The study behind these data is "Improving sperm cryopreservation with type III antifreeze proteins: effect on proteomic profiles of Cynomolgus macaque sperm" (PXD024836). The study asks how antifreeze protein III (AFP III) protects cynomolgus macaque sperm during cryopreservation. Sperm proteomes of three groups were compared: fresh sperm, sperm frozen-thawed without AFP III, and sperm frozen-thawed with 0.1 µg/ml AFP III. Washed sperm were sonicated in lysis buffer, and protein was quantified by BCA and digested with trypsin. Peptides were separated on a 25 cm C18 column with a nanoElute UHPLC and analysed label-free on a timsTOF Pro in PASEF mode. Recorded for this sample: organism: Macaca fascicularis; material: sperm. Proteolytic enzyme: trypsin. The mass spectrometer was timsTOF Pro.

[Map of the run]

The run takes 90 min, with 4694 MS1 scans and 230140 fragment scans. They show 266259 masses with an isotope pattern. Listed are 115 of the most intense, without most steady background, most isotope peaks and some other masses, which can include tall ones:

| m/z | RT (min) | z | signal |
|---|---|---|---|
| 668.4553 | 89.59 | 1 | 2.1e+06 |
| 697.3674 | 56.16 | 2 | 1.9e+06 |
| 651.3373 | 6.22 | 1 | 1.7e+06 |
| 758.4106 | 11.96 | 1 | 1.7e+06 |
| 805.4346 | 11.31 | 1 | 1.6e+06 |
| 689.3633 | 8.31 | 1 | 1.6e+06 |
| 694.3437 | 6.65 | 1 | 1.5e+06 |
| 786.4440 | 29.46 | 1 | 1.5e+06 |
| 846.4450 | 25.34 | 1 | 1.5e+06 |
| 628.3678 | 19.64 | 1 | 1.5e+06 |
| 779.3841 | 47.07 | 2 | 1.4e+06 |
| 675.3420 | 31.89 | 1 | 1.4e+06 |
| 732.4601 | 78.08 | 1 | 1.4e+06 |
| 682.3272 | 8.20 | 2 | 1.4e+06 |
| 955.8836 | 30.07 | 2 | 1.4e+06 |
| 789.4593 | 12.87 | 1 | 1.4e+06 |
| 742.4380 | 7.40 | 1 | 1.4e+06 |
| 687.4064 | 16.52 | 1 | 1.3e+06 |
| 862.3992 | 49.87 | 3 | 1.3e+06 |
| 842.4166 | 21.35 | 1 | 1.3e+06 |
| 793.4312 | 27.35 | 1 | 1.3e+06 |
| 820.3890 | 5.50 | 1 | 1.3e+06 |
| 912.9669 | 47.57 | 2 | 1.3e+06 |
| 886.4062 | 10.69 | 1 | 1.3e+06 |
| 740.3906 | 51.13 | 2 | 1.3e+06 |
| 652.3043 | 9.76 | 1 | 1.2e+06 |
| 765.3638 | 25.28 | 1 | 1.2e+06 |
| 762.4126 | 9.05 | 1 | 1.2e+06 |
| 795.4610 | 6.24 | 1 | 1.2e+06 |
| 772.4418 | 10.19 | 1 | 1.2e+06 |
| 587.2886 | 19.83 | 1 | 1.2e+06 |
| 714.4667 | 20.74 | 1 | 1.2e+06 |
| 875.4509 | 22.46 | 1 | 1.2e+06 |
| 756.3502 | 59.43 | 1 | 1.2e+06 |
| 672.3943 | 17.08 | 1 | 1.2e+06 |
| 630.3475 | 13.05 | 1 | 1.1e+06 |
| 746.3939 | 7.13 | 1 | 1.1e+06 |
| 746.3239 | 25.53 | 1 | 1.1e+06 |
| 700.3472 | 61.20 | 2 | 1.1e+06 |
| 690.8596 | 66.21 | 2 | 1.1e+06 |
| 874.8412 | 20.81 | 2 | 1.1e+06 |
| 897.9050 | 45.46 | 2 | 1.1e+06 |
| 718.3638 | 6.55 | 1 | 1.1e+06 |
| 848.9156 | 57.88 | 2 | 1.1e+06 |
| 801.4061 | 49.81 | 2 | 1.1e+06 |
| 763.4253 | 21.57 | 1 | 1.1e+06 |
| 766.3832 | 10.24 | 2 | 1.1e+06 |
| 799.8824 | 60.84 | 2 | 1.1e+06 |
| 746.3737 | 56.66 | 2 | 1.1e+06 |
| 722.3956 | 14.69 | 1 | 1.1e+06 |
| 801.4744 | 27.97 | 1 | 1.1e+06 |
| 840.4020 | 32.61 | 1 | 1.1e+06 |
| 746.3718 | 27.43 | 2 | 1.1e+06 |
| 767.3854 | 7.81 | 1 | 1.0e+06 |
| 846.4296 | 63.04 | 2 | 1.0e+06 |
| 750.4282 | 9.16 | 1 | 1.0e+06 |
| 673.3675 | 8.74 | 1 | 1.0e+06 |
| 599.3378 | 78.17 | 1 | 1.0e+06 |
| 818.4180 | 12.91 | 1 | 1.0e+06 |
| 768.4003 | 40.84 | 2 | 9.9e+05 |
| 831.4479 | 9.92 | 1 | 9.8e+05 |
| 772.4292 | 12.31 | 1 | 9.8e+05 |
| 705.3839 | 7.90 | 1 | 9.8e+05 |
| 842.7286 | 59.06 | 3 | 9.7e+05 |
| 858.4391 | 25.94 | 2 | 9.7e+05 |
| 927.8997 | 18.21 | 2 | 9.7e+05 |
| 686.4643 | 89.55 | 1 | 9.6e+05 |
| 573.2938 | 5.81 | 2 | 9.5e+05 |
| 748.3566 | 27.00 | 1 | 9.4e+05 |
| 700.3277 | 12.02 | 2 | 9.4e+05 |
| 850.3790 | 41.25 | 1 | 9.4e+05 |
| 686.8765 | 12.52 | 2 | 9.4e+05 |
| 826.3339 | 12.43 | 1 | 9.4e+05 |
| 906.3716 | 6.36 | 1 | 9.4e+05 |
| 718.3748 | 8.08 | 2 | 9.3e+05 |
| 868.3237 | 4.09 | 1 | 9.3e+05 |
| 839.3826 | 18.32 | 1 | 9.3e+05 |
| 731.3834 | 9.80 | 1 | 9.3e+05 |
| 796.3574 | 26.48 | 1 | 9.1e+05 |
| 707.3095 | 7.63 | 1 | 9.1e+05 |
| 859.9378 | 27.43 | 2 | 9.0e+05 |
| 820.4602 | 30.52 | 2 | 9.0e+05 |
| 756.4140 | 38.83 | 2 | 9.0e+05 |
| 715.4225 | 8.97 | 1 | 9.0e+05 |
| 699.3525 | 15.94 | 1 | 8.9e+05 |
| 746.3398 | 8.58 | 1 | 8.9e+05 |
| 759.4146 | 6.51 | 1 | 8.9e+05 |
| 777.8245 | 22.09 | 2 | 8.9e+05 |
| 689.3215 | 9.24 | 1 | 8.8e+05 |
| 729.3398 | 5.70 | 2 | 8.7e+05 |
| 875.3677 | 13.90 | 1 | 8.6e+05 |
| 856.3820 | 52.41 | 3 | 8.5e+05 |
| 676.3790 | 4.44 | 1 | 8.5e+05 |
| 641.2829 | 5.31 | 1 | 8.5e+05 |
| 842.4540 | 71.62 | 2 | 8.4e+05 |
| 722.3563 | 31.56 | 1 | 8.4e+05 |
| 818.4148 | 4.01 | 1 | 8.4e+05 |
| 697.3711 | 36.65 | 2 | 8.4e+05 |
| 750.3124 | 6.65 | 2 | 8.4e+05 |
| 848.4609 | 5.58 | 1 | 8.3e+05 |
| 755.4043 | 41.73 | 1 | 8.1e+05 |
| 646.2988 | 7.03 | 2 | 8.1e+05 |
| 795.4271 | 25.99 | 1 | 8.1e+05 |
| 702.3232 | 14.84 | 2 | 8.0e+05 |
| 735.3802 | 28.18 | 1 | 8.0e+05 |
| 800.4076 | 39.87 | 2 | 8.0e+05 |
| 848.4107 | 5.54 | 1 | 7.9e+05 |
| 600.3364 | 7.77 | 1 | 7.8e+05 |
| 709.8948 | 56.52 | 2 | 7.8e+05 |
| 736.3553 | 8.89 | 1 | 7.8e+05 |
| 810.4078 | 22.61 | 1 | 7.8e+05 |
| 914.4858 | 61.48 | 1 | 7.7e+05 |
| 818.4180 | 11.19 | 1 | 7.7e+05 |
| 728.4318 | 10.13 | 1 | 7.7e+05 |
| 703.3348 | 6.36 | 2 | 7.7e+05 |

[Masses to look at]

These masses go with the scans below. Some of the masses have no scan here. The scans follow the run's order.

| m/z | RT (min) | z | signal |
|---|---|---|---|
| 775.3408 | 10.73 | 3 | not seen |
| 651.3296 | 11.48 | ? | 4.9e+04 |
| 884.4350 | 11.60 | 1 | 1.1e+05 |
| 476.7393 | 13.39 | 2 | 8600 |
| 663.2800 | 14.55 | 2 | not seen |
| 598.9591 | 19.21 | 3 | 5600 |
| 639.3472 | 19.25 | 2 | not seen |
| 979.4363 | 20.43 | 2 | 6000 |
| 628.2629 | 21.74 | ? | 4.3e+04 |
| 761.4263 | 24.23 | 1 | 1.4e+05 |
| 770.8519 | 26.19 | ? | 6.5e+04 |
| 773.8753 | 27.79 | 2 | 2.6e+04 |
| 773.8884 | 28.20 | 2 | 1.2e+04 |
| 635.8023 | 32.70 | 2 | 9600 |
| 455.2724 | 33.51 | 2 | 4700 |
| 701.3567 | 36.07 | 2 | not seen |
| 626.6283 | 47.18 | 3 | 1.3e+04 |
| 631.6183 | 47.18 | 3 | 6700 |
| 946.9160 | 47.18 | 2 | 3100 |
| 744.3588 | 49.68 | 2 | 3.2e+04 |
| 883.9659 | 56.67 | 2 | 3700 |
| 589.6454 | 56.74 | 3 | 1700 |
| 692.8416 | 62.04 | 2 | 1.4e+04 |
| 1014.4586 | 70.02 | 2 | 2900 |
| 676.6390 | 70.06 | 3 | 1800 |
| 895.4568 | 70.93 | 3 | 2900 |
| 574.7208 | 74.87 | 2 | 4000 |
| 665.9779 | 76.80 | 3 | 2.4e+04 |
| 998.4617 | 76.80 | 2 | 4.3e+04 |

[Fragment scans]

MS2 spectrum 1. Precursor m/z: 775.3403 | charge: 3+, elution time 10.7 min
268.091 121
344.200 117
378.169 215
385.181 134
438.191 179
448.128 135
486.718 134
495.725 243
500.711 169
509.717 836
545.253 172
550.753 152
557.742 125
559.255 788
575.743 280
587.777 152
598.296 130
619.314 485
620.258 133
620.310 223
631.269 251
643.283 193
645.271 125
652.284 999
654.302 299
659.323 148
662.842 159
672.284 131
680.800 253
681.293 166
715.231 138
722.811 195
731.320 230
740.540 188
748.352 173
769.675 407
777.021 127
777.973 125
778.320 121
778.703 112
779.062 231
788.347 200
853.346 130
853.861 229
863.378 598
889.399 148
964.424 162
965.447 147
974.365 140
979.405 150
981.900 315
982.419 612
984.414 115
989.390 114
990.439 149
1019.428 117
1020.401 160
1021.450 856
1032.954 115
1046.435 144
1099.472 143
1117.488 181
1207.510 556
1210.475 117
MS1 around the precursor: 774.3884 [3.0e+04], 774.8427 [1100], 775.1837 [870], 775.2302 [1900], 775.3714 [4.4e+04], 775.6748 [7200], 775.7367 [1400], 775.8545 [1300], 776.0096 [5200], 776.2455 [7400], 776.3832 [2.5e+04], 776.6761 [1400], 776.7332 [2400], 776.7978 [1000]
Proposed peptides:
* KRDEDSGTEVGEGTDEWAQSK | 99%
Peak labels: y5 619.314, y6 748.352, y7 863.378, y8 964.424, y9 1021.450, y10++ 575.743, y11 1207.510, y19++ 1020.401, b6 731.320, b7 788.347, b8 889.399, b9++ 509.717, b10 1117.488, b10++ 559.255, b11++ 587.777, b12++ 652.284, b13++ 680.800, b16++ 853.346, b18++ 981.900, y12-NH3++ 645.271, b9-H2O++ 500.711, b10-H2O 1099.472, b10-NH3++ 550.753, b12-H2O++ 643.283, b13-NH3++ 672.284, b14-NH3++ 722.811, precursor-NH3+++ 769.675

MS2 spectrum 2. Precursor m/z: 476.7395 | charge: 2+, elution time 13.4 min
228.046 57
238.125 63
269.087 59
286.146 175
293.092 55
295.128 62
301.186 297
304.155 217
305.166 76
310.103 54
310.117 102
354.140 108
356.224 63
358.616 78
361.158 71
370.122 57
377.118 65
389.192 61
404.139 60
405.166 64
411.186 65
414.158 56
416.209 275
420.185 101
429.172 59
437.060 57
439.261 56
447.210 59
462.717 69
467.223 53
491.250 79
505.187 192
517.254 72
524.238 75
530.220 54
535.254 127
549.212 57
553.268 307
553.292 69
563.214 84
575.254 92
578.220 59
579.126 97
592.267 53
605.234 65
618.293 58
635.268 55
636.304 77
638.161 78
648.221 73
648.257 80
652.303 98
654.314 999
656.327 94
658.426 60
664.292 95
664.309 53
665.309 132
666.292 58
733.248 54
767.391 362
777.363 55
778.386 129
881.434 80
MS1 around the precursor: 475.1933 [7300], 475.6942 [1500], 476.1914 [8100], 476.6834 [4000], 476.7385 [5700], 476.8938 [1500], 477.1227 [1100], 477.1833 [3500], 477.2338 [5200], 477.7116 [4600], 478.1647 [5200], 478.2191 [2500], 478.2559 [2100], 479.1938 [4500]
Proposed peptides:
* ANITHDGPK | 99%
Peak labels: y3 301.186, y4 416.209, y5 553.268, y6 654.314, y7 767.391, y8 881.434, b6 652.303, y5-H2O 535.254, y6-H2O 636.304, b6-NH3 635.268, int. THD 354.140, int. ITHD 467.223

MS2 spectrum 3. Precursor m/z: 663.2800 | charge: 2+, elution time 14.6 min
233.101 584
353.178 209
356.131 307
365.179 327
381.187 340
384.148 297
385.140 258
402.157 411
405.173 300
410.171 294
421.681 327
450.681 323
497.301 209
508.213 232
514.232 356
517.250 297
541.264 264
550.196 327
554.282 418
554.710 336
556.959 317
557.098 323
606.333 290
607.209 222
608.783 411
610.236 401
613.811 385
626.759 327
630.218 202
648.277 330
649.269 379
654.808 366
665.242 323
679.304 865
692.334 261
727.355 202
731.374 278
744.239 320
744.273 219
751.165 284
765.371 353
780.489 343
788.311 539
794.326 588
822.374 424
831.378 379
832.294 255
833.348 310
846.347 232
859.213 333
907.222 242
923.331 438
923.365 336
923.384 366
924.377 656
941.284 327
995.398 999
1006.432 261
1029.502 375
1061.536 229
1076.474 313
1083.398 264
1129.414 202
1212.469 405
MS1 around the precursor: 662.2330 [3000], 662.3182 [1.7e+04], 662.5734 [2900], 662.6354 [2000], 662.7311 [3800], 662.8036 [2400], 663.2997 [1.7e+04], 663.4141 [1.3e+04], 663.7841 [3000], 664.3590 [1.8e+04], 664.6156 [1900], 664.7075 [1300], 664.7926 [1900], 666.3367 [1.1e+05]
Proposed peptides:
* LSMAEDNAESMK | 90%
Peak labels: y3 365.179, y6 679.304, y7 794.326, y8 923.384, y11 1212.469, y10-NH3++ 554.710, b5-H2O 514.232, b7-NH3 744.273

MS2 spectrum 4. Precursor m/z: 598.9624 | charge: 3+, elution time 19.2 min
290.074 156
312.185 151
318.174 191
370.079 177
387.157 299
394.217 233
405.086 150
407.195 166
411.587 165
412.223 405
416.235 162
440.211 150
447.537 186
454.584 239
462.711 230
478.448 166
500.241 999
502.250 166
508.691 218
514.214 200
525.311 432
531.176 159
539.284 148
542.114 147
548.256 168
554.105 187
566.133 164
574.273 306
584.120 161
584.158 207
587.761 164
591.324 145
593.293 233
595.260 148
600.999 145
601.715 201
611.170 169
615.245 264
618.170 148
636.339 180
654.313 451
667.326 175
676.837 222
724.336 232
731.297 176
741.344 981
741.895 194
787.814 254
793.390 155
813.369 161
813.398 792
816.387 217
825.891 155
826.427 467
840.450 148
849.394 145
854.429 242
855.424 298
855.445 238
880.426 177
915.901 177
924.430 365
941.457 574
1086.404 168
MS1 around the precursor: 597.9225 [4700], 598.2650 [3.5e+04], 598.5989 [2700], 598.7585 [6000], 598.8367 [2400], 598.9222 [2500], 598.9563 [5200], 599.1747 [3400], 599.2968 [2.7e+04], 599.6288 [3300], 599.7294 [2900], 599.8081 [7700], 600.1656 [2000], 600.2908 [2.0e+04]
Proposed peptides:
* DRDLPGSLQC[+57.0215]QLQHK | 99%
Peak labels: y3 412.223, y4 525.311, y6 813.398, y6++ 407.195, y7 941.457, b3 387.157, b4 500.241, b6 654.313, b7 741.344, b8 854.429, y3-H2O 394.217, y5-NH3 636.339, y7-NH3 924.430, y7-NH3++ 462.711, b14-NH3++ 816.387, precursor-NH3+++ 593.293

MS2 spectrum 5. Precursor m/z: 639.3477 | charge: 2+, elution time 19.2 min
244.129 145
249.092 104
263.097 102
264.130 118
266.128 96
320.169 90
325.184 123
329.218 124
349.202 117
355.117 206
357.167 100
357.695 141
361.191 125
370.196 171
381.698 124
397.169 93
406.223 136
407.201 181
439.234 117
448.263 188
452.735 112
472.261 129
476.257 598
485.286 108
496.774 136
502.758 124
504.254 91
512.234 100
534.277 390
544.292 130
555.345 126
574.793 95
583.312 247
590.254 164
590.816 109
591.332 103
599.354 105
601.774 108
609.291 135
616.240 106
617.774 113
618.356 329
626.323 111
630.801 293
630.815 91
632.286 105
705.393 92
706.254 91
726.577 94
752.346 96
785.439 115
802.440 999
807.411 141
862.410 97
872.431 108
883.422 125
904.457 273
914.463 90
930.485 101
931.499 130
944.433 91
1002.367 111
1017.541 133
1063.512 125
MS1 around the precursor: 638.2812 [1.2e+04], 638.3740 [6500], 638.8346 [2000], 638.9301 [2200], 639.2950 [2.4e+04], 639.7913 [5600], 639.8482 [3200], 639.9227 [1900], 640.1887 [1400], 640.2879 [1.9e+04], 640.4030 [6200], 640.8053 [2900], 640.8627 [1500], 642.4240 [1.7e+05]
Proposed peptides:
* PLHQPSPFLNK | 99%
Peak labels: y5 618.356, y6 705.393, y7 802.440, y8 930.485, y9++ 534.277, y10++ 590.816, b4 476.257, b8 904.457, b8++ 452.735, b9 1017.541, y2-NH3 244.129, b7-H2O++ 370.196, a4 448.263

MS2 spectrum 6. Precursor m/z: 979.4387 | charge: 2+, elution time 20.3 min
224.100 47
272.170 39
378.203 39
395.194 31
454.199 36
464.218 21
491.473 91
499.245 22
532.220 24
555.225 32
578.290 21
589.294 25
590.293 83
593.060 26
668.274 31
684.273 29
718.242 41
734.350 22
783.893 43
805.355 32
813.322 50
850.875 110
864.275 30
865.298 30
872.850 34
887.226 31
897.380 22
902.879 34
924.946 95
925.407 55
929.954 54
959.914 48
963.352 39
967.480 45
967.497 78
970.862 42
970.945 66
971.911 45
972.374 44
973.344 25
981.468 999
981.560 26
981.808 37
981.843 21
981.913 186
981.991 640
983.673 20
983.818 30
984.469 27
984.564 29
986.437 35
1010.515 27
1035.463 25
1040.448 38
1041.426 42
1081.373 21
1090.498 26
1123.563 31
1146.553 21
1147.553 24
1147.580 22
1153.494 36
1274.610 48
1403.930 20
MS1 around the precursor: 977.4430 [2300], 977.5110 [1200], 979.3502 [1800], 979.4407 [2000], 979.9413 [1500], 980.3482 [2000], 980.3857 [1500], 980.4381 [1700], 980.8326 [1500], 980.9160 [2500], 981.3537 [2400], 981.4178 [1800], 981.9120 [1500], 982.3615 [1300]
Proposed peptides:
* LGSHC[+57.0215]EQLDITDSTEPR | 90%
Peak labels: y2 272.170, y5 589.294, y7 805.355, y10 1146.553, y11 1274.610, y14++ 850.875, b4 395.194, b5 555.225, b6 684.273, b8 925.407, b9 1040.448, b8-H2O++ 454.199, precursor-NH3++ 970.945, y10 isotope 1147.553

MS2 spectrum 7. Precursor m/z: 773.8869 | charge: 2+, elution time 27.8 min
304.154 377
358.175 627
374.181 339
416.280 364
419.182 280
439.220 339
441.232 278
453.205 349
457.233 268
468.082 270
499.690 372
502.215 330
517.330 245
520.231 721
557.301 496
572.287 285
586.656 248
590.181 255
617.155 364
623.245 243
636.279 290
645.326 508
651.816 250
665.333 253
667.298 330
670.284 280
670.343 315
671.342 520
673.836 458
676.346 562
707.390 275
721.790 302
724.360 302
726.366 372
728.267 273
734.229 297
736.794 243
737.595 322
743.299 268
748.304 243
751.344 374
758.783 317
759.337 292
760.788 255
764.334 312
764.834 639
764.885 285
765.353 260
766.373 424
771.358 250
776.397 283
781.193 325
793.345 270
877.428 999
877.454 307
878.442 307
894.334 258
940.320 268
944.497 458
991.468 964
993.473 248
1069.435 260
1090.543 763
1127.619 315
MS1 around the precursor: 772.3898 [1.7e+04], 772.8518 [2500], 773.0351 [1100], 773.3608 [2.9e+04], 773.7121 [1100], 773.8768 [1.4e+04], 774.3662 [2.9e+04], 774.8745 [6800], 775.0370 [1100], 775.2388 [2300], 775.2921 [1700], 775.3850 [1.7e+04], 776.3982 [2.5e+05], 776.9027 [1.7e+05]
Proposed peptides:
* VTQQVNPIFSEER | 99%
Peak labels: y2 304.154, y4 520.231, y5 667.298, y7 877.454, y7++ 439.220, y8 991.468, y9 1090.543, y11++ 673.836, y12++ 724.360, b4 457.233, b6 670.343, y4-H2O 502.215, y11-NH3++ 665.333, precursor-H2O++ 764.885

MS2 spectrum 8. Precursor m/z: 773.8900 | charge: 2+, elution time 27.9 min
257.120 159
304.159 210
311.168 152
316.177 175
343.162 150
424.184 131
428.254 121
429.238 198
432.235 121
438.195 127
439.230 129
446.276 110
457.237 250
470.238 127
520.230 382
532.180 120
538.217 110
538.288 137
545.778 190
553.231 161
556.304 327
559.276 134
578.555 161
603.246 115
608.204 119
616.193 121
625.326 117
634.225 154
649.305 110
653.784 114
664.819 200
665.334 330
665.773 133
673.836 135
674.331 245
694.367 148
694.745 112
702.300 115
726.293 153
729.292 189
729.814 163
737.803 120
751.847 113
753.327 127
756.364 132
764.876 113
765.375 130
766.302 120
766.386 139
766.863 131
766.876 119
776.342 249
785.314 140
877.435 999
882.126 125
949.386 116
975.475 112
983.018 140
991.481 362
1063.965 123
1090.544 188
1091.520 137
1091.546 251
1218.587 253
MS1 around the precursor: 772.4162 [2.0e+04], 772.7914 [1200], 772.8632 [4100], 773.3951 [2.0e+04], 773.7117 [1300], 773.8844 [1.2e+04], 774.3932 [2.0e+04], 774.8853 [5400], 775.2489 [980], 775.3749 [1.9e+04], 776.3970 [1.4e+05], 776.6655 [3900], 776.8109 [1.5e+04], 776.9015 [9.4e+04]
Same precursor as scan 7 and at about the same time. Recurring here: scan 7's b4, y2, y4, y7, y7++, y8, y9 and y11++.
Proposed peptides:
* VTQQVNPIFSEER | 99%
Peak labels: y2 304.159, y4 520.230, y7 877.435, y7++ 439.230, y8 991.481, y9 1090.544, y9++ 545.778, y10 1218.587, y11++ 673.836, b4 457.237, b5 556.304, y11-H2O++ 664.819, b3-H2O 311.168, b5-H2O 538.288, precursor-H2O++ 764.876, precursor-NH3++ 765.375, y9 isotope 1091.546

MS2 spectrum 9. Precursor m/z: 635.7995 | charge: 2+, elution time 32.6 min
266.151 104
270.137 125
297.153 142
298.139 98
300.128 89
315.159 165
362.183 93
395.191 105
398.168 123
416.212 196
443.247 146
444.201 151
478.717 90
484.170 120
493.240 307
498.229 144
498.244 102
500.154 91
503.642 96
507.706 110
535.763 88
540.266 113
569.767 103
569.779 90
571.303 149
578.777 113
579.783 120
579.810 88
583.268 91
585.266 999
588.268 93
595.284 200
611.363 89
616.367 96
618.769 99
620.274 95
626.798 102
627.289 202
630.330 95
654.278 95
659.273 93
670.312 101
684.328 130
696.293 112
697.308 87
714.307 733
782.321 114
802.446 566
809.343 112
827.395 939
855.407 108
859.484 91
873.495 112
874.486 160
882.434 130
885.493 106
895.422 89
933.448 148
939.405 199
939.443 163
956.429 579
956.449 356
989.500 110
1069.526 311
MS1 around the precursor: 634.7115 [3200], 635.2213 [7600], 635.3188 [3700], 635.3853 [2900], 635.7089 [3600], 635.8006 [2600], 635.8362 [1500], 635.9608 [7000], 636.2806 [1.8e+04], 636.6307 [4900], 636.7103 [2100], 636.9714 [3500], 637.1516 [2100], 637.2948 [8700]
Proposed peptides:
* NSLELESHADR | 99%
Peak labels: y4 498.244, y5 585.266, y6 714.307, y7 827.395, y8 956.449, y8++ 478.717, y9 1069.526, y10++ 578.777, b3 315.159, b4 444.201, y6-H2O 696.293, y8-NH3 939.405, y10-H2O++ 569.779, b3-H2O 297.153, b3-NH3 298.139, b5-NH3 540.266, a4 416.212, precursor-H2O++ 626.798, precursor-NH3++ 627.289, int. SLEL 443.247

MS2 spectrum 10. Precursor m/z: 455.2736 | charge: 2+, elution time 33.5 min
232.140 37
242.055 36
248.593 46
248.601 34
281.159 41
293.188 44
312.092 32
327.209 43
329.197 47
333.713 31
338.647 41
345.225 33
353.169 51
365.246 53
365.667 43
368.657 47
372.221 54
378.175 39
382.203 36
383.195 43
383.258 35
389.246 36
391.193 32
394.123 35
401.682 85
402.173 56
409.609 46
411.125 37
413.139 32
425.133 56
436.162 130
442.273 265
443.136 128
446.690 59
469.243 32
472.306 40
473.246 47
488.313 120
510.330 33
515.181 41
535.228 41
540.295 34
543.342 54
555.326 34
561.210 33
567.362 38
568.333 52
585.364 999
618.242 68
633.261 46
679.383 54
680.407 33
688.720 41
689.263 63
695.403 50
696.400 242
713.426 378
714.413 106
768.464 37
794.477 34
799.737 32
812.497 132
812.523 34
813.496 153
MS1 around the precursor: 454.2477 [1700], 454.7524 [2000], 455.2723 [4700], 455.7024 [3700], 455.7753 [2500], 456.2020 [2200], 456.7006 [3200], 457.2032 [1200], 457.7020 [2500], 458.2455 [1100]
Proposed peptides:
* PVQPVTLR | 99%
Peak labels: y3 389.246, y4 488.313, y5 585.364, y5++ 293.188, y6 713.426, y7 812.497, y3-NH3 372.221, y5-H2O 567.362, y5-NH3 568.333, y6-H2O 695.403, y6-NH3 696.400, y7-H2O 794.477

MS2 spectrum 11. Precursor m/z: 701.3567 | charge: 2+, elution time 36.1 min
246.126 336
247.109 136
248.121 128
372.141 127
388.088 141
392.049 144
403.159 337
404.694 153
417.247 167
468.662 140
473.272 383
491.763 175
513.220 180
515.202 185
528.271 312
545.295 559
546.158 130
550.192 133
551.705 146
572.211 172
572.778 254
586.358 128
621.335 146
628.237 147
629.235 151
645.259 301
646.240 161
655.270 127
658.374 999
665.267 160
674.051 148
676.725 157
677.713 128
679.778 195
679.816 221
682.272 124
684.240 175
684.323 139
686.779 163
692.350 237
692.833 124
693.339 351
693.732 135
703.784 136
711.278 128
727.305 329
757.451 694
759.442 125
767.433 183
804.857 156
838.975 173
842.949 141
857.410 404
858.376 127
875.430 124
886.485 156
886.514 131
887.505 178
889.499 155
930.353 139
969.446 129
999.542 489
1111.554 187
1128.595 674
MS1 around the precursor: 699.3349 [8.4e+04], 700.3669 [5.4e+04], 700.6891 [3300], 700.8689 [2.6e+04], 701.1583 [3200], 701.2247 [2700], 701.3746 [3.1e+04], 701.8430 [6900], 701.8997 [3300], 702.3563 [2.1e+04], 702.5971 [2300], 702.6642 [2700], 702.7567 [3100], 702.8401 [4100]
Proposed peptides:
* C[+57.0215]IENQVLQLER | 99%
Peak labels: y3 417.247, y4 545.295, y5 658.374, y6 757.451, y8 999.542, y9 1128.595, y10++ 621.335, b3 403.159, b5 645.259, b7 857.410, y4-NH3 528.271, y8-NH3++ 491.763, y9-NH3 1111.554, b5-NH3 628.237, b6-NH3 727.305, a2 246.126, precursor-H2O++ 692.350, precursor-NH3++ 692.833

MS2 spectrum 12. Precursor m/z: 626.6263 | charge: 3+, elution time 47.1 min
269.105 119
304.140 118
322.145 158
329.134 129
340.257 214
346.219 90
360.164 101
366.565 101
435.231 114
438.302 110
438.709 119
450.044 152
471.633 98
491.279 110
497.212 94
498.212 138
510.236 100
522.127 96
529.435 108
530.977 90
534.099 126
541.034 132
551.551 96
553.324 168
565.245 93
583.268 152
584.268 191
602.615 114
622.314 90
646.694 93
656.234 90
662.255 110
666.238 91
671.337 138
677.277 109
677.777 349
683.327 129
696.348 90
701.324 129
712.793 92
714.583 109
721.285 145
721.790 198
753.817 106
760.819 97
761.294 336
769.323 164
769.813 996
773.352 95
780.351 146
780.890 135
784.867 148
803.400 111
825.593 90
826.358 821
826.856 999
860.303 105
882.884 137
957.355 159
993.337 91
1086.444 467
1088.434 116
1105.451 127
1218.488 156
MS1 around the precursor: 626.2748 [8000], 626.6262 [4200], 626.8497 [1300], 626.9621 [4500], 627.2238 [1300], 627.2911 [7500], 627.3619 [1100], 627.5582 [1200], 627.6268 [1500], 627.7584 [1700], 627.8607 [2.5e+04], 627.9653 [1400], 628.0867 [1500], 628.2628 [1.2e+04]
Proposed peptides:
* LILPSHMAC[+57.0215]C[+57.0215]LC[+57.0215]QFK | 90%
Peak labels: y8 1086.444, y10++ 677.777, y11++ 721.285, y12++ 769.813, y13++ 826.358, b3 340.257, y4-NH3 565.245, y12-H2O++ 760.819, y12-NH3++ 761.294, b10-H2O++ 583.268, int. LPSH 435.231, y11++ isotope 721.790, y13++ isotope 826.856

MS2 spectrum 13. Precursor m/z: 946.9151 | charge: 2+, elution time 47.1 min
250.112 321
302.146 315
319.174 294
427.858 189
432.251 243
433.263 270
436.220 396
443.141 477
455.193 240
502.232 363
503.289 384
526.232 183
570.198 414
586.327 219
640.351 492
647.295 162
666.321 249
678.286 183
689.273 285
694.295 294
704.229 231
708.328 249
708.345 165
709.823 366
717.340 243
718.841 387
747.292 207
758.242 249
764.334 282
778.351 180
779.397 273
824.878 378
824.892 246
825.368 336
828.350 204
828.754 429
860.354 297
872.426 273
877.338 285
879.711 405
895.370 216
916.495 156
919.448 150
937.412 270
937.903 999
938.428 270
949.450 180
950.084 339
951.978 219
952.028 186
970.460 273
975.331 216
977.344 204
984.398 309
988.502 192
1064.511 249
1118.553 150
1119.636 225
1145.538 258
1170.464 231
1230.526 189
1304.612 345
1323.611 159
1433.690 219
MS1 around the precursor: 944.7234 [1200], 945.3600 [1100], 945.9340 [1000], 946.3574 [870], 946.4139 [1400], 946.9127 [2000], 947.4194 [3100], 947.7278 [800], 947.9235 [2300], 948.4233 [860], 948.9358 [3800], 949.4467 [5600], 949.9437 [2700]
Proposed peptides:
* EDSEQWDSIYHALGSR | 99%
Peak labels: y3 319.174, y4 432.251, y5 503.289, y6 640.351, y8 916.495, y10 1118.553, y11 1304.612, y14++ 824.892, b8 977.344, y3-NH3 302.146, y12-NH3++ 708.345, b4-H2O 443.141, precursor-H2O++ 937.903

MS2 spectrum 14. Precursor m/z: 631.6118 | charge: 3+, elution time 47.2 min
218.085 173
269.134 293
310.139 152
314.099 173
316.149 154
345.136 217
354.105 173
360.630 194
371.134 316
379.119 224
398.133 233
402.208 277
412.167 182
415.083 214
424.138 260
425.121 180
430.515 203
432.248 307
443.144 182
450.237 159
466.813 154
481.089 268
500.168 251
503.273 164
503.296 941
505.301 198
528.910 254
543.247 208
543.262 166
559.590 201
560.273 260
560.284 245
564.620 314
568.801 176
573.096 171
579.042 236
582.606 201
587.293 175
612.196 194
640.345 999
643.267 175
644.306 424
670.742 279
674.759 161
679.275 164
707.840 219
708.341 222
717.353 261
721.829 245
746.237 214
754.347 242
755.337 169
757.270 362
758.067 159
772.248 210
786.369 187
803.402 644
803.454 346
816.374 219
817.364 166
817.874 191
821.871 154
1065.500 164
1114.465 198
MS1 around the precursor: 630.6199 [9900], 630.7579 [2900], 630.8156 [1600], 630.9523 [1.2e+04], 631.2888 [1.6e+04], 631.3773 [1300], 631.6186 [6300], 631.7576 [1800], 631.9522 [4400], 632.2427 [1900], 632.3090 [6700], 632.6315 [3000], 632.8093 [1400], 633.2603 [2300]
Same neutral mass as scan 13, in a different charge state and at about the same time. Shared peaks include scan 13's y4, y5 and y6.
Proposed peptides:
* EDSEQWDSIYHALGSR | 90%
Peak labels: y4 432.248, y5 503.296, y6 640.345, y7 803.402, y7++ 402.208, y7-NH3 786.369, y8-NH3++ 450.237, y11-NH3++ 644.306, y12-H2O++ 707.840, y12-NH3++ 708.341, y14-NH3++ 816.374, b3-H2O 314.099, b4-H2O 443.144, b6-H2O 757.270, int. DSI 316.149, int. SEQ 345.136

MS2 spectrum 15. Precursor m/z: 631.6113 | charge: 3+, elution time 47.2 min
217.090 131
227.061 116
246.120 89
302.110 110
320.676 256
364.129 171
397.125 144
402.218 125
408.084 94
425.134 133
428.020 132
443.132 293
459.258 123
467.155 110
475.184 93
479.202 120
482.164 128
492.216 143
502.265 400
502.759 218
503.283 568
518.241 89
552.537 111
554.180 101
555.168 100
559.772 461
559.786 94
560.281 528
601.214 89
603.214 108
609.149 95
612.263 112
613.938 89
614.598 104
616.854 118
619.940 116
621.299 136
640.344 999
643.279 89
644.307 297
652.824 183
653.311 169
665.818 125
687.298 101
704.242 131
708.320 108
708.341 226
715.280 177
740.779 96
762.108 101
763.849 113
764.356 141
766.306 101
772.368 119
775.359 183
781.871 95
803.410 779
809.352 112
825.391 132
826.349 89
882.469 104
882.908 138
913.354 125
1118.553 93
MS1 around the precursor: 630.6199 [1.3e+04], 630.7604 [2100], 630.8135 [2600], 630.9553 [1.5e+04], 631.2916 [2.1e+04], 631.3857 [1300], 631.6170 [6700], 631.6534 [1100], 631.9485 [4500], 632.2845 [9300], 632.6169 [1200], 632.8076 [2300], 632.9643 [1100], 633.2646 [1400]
Same precursor as scan 14 and at about the same time. Recurring here: scan 14's y6, y7 and y7++.
Proposed peptides:
* EDSEQWDSIYHALGSR | 90%
Peak labels: y5 503.283, y6 640.344, y6++ 320.676, y7 803.410, y7++ 402.218, y9++ 502.265, y10 1118.553, y10++ 559.786, y11++ 652.824, y11-NH3++ 644.307, y12-NH3++ 708.341, y13-H2O++ 772.368, b2-H2O 227.061, b4-H2O 443.132

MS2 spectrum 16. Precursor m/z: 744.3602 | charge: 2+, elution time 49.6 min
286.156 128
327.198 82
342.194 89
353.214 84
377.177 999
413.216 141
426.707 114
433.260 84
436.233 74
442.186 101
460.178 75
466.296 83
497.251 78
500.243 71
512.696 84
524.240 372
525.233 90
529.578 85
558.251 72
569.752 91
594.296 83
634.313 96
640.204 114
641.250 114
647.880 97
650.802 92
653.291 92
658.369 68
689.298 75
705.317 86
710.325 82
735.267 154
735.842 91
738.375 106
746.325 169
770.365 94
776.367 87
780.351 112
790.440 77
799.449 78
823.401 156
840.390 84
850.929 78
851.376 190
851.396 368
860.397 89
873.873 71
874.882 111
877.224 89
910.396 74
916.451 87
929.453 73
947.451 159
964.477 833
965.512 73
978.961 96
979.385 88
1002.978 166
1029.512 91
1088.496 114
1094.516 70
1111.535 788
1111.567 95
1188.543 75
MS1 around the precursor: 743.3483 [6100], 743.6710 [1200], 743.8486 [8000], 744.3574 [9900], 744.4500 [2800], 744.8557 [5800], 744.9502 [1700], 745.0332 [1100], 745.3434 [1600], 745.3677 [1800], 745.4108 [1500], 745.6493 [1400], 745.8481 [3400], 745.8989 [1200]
Proposed peptides: no peptide assigned

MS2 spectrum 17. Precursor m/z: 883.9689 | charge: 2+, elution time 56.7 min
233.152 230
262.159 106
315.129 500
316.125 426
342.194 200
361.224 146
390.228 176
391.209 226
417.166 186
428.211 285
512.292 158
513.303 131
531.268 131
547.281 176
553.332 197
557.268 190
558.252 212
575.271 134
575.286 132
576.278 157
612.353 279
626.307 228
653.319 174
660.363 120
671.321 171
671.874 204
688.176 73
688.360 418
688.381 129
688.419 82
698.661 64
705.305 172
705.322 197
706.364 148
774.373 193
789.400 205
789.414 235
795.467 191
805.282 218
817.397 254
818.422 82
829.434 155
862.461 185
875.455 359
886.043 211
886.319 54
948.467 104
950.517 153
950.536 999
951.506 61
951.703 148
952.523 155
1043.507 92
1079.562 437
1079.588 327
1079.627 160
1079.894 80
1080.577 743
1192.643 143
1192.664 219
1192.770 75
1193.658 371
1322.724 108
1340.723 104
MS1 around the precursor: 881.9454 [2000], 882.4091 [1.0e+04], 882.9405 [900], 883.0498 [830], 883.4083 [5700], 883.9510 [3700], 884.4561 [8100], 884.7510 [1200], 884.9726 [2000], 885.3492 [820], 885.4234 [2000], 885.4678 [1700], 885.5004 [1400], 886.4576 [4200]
Proposed peptides:
* GEQLFLEPELVISHR | 99%
Peak labels: y4 512.292, y8 950.536, y9 1079.588, y10 1192.664, b3 315.129, b4 428.211, b5 575.286, b6 688.360, b7 817.397, b9 1043.507, y11-NH3 1322.724, b5-H2O 557.268, b5-NH3 558.252, a5 547.281, a7 789.414, precursor-NH3++ 875.455

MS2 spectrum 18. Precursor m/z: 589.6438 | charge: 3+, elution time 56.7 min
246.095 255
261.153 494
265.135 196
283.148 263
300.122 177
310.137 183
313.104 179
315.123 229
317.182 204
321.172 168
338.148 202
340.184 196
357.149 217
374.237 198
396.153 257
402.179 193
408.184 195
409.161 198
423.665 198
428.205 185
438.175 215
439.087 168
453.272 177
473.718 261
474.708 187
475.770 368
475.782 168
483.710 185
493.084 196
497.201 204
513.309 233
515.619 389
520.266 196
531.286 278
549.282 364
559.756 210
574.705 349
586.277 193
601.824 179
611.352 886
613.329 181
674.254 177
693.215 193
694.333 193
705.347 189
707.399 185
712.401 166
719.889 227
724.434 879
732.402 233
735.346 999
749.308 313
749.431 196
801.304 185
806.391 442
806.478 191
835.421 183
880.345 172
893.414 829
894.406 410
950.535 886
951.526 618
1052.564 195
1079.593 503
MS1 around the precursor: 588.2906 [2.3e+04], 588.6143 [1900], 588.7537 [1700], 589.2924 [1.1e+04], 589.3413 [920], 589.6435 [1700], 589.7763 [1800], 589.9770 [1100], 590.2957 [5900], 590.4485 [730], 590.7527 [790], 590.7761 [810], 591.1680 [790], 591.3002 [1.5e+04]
Same neutral mass as scan 17, at another charge and at about the same time. The peaks in common include scan 17's b3, b4, y8 and y9.
Proposed peptides:
* GEQLFLEPELVISHR | 90%
Peak labels: y5 611.352, y6 724.434, y8 950.535, y8++ 475.770, y9 1079.593, b3 315.123, b4 428.205, y9-H2O++ 531.286, int. LEP 340.184

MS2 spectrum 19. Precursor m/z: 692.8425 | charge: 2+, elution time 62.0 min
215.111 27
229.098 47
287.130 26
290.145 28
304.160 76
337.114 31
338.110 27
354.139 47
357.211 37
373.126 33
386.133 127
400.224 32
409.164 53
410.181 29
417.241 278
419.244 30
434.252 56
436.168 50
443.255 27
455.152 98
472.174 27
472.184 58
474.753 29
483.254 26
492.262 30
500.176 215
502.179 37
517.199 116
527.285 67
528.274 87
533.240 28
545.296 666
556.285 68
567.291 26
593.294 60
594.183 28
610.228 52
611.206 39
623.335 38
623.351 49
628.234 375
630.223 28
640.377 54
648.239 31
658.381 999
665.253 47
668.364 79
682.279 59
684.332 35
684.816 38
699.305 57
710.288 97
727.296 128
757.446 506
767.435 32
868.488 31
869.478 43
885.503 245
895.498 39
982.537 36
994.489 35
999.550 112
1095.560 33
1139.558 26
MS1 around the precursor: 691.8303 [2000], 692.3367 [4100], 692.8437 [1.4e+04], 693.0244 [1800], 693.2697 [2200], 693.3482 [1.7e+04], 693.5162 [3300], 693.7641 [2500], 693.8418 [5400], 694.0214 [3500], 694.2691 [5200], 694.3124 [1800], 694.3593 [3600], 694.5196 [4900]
Relative to scan 11, this peptide measures about 17.03 Da lighter. Shared peaks include scan 11's y3, y4, y5, y6 and y8. Moved by the same mass: that scan's b3 to 386.133, b5 to 628.234.
Proposed peptides:
* C[+39.9949]IENQVLQLER | 70%
Peak labels: y2 304.160, y3 417.241, y4 545.296, y5 658.381, y6 757.446, y7 885.503, y7++ 443.255, y8 999.550, b3 386.133, b4 500.176, b5 628.234, b6 727.296, y2-NH3 287.130, y4-H2O 527.285, y4-NH3 528.274, y5-H2O 640.377, y7-NH3 868.488, y7-H2O++ 434.252, y9-NH3++ 556.285, b5-H2O 610.228, b5-NH3 611.206, a2 229.098, a6 699.305, precursor-NH3++ 684.332

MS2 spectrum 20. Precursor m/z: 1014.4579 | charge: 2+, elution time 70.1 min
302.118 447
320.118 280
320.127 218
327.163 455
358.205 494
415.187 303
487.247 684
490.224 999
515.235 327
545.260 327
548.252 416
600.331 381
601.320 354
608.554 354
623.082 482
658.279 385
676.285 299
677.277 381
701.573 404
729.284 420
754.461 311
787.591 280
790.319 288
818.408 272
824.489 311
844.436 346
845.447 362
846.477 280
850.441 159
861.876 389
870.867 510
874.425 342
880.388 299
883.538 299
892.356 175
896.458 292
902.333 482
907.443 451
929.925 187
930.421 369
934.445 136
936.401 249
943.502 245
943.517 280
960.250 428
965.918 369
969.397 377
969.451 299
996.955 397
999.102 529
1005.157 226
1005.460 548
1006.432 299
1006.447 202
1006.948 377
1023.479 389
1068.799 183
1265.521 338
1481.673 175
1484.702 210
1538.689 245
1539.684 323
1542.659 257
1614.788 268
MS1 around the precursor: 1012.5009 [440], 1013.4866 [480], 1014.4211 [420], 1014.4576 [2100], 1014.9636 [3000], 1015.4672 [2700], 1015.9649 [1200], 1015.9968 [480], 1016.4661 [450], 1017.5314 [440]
Proposed peptides:
* GITW[+31.9898]GEDTLMEYLENPK | 85%
Peak labels: y3 358.205, y4 487.247, y5 600.331, y8 1023.479, y12 1481.673, y13 1538.689, b4 490.224, b6 676.285, b8 892.356, b11 1265.521, y7-H2O 874.425, y8-NH3 1006.447, b6-H2O 658.279, y13 isotope 1539.684

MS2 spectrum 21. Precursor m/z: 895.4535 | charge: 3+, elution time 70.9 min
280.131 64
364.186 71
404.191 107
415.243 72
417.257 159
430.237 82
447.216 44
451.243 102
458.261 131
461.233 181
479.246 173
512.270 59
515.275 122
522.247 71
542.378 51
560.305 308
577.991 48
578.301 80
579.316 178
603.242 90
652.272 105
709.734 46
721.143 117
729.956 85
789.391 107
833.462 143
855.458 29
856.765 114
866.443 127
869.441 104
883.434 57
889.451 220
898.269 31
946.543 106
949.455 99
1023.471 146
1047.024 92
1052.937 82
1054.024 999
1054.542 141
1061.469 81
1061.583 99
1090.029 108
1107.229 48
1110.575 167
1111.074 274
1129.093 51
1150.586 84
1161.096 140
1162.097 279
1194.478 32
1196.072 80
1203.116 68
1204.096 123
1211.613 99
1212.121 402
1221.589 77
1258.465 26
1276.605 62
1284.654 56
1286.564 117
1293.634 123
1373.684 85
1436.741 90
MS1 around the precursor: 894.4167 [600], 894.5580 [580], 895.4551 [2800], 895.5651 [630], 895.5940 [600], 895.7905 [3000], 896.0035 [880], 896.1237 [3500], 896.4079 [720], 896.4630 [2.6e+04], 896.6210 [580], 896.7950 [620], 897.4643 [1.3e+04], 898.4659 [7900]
Proposed peptides:
* VYTTLPIC[+57.0215]ILHVVNNDTMEQVPK | 90%
Peak labels: y12 1373.684, y18++ 1054.024, y19++ 1110.575, y20++ 1161.096, y21++ 1211.613, b3 364.186, b9 1061.583, y9-H2O++ 522.247, y21-NH3++ 1203.116, y22-NH3++ 1284.654, b4-H2O 447.216, b5-H2O 560.305, b21-H2O++ 1212.121, precursor-H2O+++ 889.451, int. YTTL 479.246, y19++ isotope 1111.074

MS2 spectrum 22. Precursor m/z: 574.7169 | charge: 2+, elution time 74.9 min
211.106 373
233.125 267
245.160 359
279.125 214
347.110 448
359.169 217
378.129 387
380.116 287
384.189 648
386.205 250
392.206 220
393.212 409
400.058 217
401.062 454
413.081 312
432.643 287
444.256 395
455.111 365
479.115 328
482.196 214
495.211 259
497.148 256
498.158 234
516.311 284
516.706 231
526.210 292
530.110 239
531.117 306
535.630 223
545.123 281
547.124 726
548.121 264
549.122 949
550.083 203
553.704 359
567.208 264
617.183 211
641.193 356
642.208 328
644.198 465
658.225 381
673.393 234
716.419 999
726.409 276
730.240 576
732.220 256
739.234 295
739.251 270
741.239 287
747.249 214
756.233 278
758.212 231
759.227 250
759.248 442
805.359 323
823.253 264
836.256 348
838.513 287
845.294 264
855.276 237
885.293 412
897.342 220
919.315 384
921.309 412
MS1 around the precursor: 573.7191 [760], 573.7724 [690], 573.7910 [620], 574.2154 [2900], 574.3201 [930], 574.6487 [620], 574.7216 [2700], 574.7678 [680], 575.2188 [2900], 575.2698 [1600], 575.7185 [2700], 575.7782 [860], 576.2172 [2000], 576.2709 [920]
Proposed peptides: unassigned

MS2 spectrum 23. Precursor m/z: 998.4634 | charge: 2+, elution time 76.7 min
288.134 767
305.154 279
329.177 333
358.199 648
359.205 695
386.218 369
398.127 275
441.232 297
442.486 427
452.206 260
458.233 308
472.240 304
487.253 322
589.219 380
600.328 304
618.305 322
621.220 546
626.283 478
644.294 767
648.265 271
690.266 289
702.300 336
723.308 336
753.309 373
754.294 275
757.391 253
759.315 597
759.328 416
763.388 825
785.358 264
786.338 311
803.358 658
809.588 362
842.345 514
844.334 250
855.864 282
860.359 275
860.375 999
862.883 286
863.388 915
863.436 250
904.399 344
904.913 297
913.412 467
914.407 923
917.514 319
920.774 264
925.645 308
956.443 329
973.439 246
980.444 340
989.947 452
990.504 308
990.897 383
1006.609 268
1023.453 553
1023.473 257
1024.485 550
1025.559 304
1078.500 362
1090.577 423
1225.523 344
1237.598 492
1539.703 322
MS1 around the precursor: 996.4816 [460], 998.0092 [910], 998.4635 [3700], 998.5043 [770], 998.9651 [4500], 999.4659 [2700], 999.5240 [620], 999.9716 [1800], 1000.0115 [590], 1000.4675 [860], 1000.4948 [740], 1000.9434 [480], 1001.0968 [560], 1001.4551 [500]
Against scan 20, the neutral mass is about 31.99 Da lighter. Recurring here: scan 20's y3, y4, y5 and y8. Moved by the same mass: scan 20's b4 to 458.233, b6 to 644.294, b8 to 860.375.
Proposed peptides:
* GITWGEDTLMEYLENPK | 99%
Peak labels: y3 358.199, y4 487.253, y5 600.328, y6 763.388, y8 1023.473, y10 1237.598, y14++ 862.883, y15++ 913.412, b4 458.233, b6 644.294, b7 759.328, b8 860.375, b9 973.439, y15-H2O++ 904.399, y15-NH3++ 904.913, b6-H2O 626.283, b8-H2O 842.345, precursor-NH3++ 989.947

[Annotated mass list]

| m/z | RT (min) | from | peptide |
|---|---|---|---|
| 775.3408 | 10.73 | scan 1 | KRDEDSGTEVGEGTDEWAQSK |
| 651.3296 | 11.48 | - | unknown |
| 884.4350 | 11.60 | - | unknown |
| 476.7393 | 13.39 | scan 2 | ANITHDGPK |
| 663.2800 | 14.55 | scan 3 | LSMAEDNAESMK |
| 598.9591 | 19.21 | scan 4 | DRDLPGSLQC[+57.0215]QLQHK |
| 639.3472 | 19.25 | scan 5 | PLHQPSPFLNK |
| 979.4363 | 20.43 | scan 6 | LGSHC[+57.0215]EQLDITDSTEPR |
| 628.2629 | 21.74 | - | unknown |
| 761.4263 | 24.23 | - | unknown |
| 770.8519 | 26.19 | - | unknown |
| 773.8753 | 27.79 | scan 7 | VTQQVNPIFSEER |
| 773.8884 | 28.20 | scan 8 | VTQQVNPIFSEER |
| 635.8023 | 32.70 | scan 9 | NSLELESHADR |
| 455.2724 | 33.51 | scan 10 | PVQPVTLR |
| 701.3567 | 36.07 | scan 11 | C[+57.0215]IENQVLQLER |
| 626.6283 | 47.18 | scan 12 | LILPSHMAC[+57.0215]C[+57.0215]LC[+57.0215]QFK |
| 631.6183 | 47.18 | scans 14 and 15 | EDSEQWDSIYHALGSR |
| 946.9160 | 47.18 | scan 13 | EDSEQWDSIYHALGSR |
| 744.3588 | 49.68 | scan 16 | unknown |
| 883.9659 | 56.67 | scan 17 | GEQLFLEPELVISHR |
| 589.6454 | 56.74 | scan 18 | GEQLFLEPELVISHR |
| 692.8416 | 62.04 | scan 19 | C[+39.9949]IENQVLQLER (uncertain) |
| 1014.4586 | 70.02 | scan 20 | GITW[+31.9898]GEDTLMEYLENPK |
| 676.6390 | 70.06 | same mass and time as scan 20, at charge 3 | GITW[+31.9898]GEDTLMEYLENPK |
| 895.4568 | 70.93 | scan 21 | VYTTLPIC[+57.0215]ILHVVNNDTMEQVPK |
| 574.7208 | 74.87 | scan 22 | unknown |
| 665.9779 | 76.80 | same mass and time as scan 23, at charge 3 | GITWGEDTLMEYLENPK |
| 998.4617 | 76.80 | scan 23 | GITWGEDTLMEYLENPK |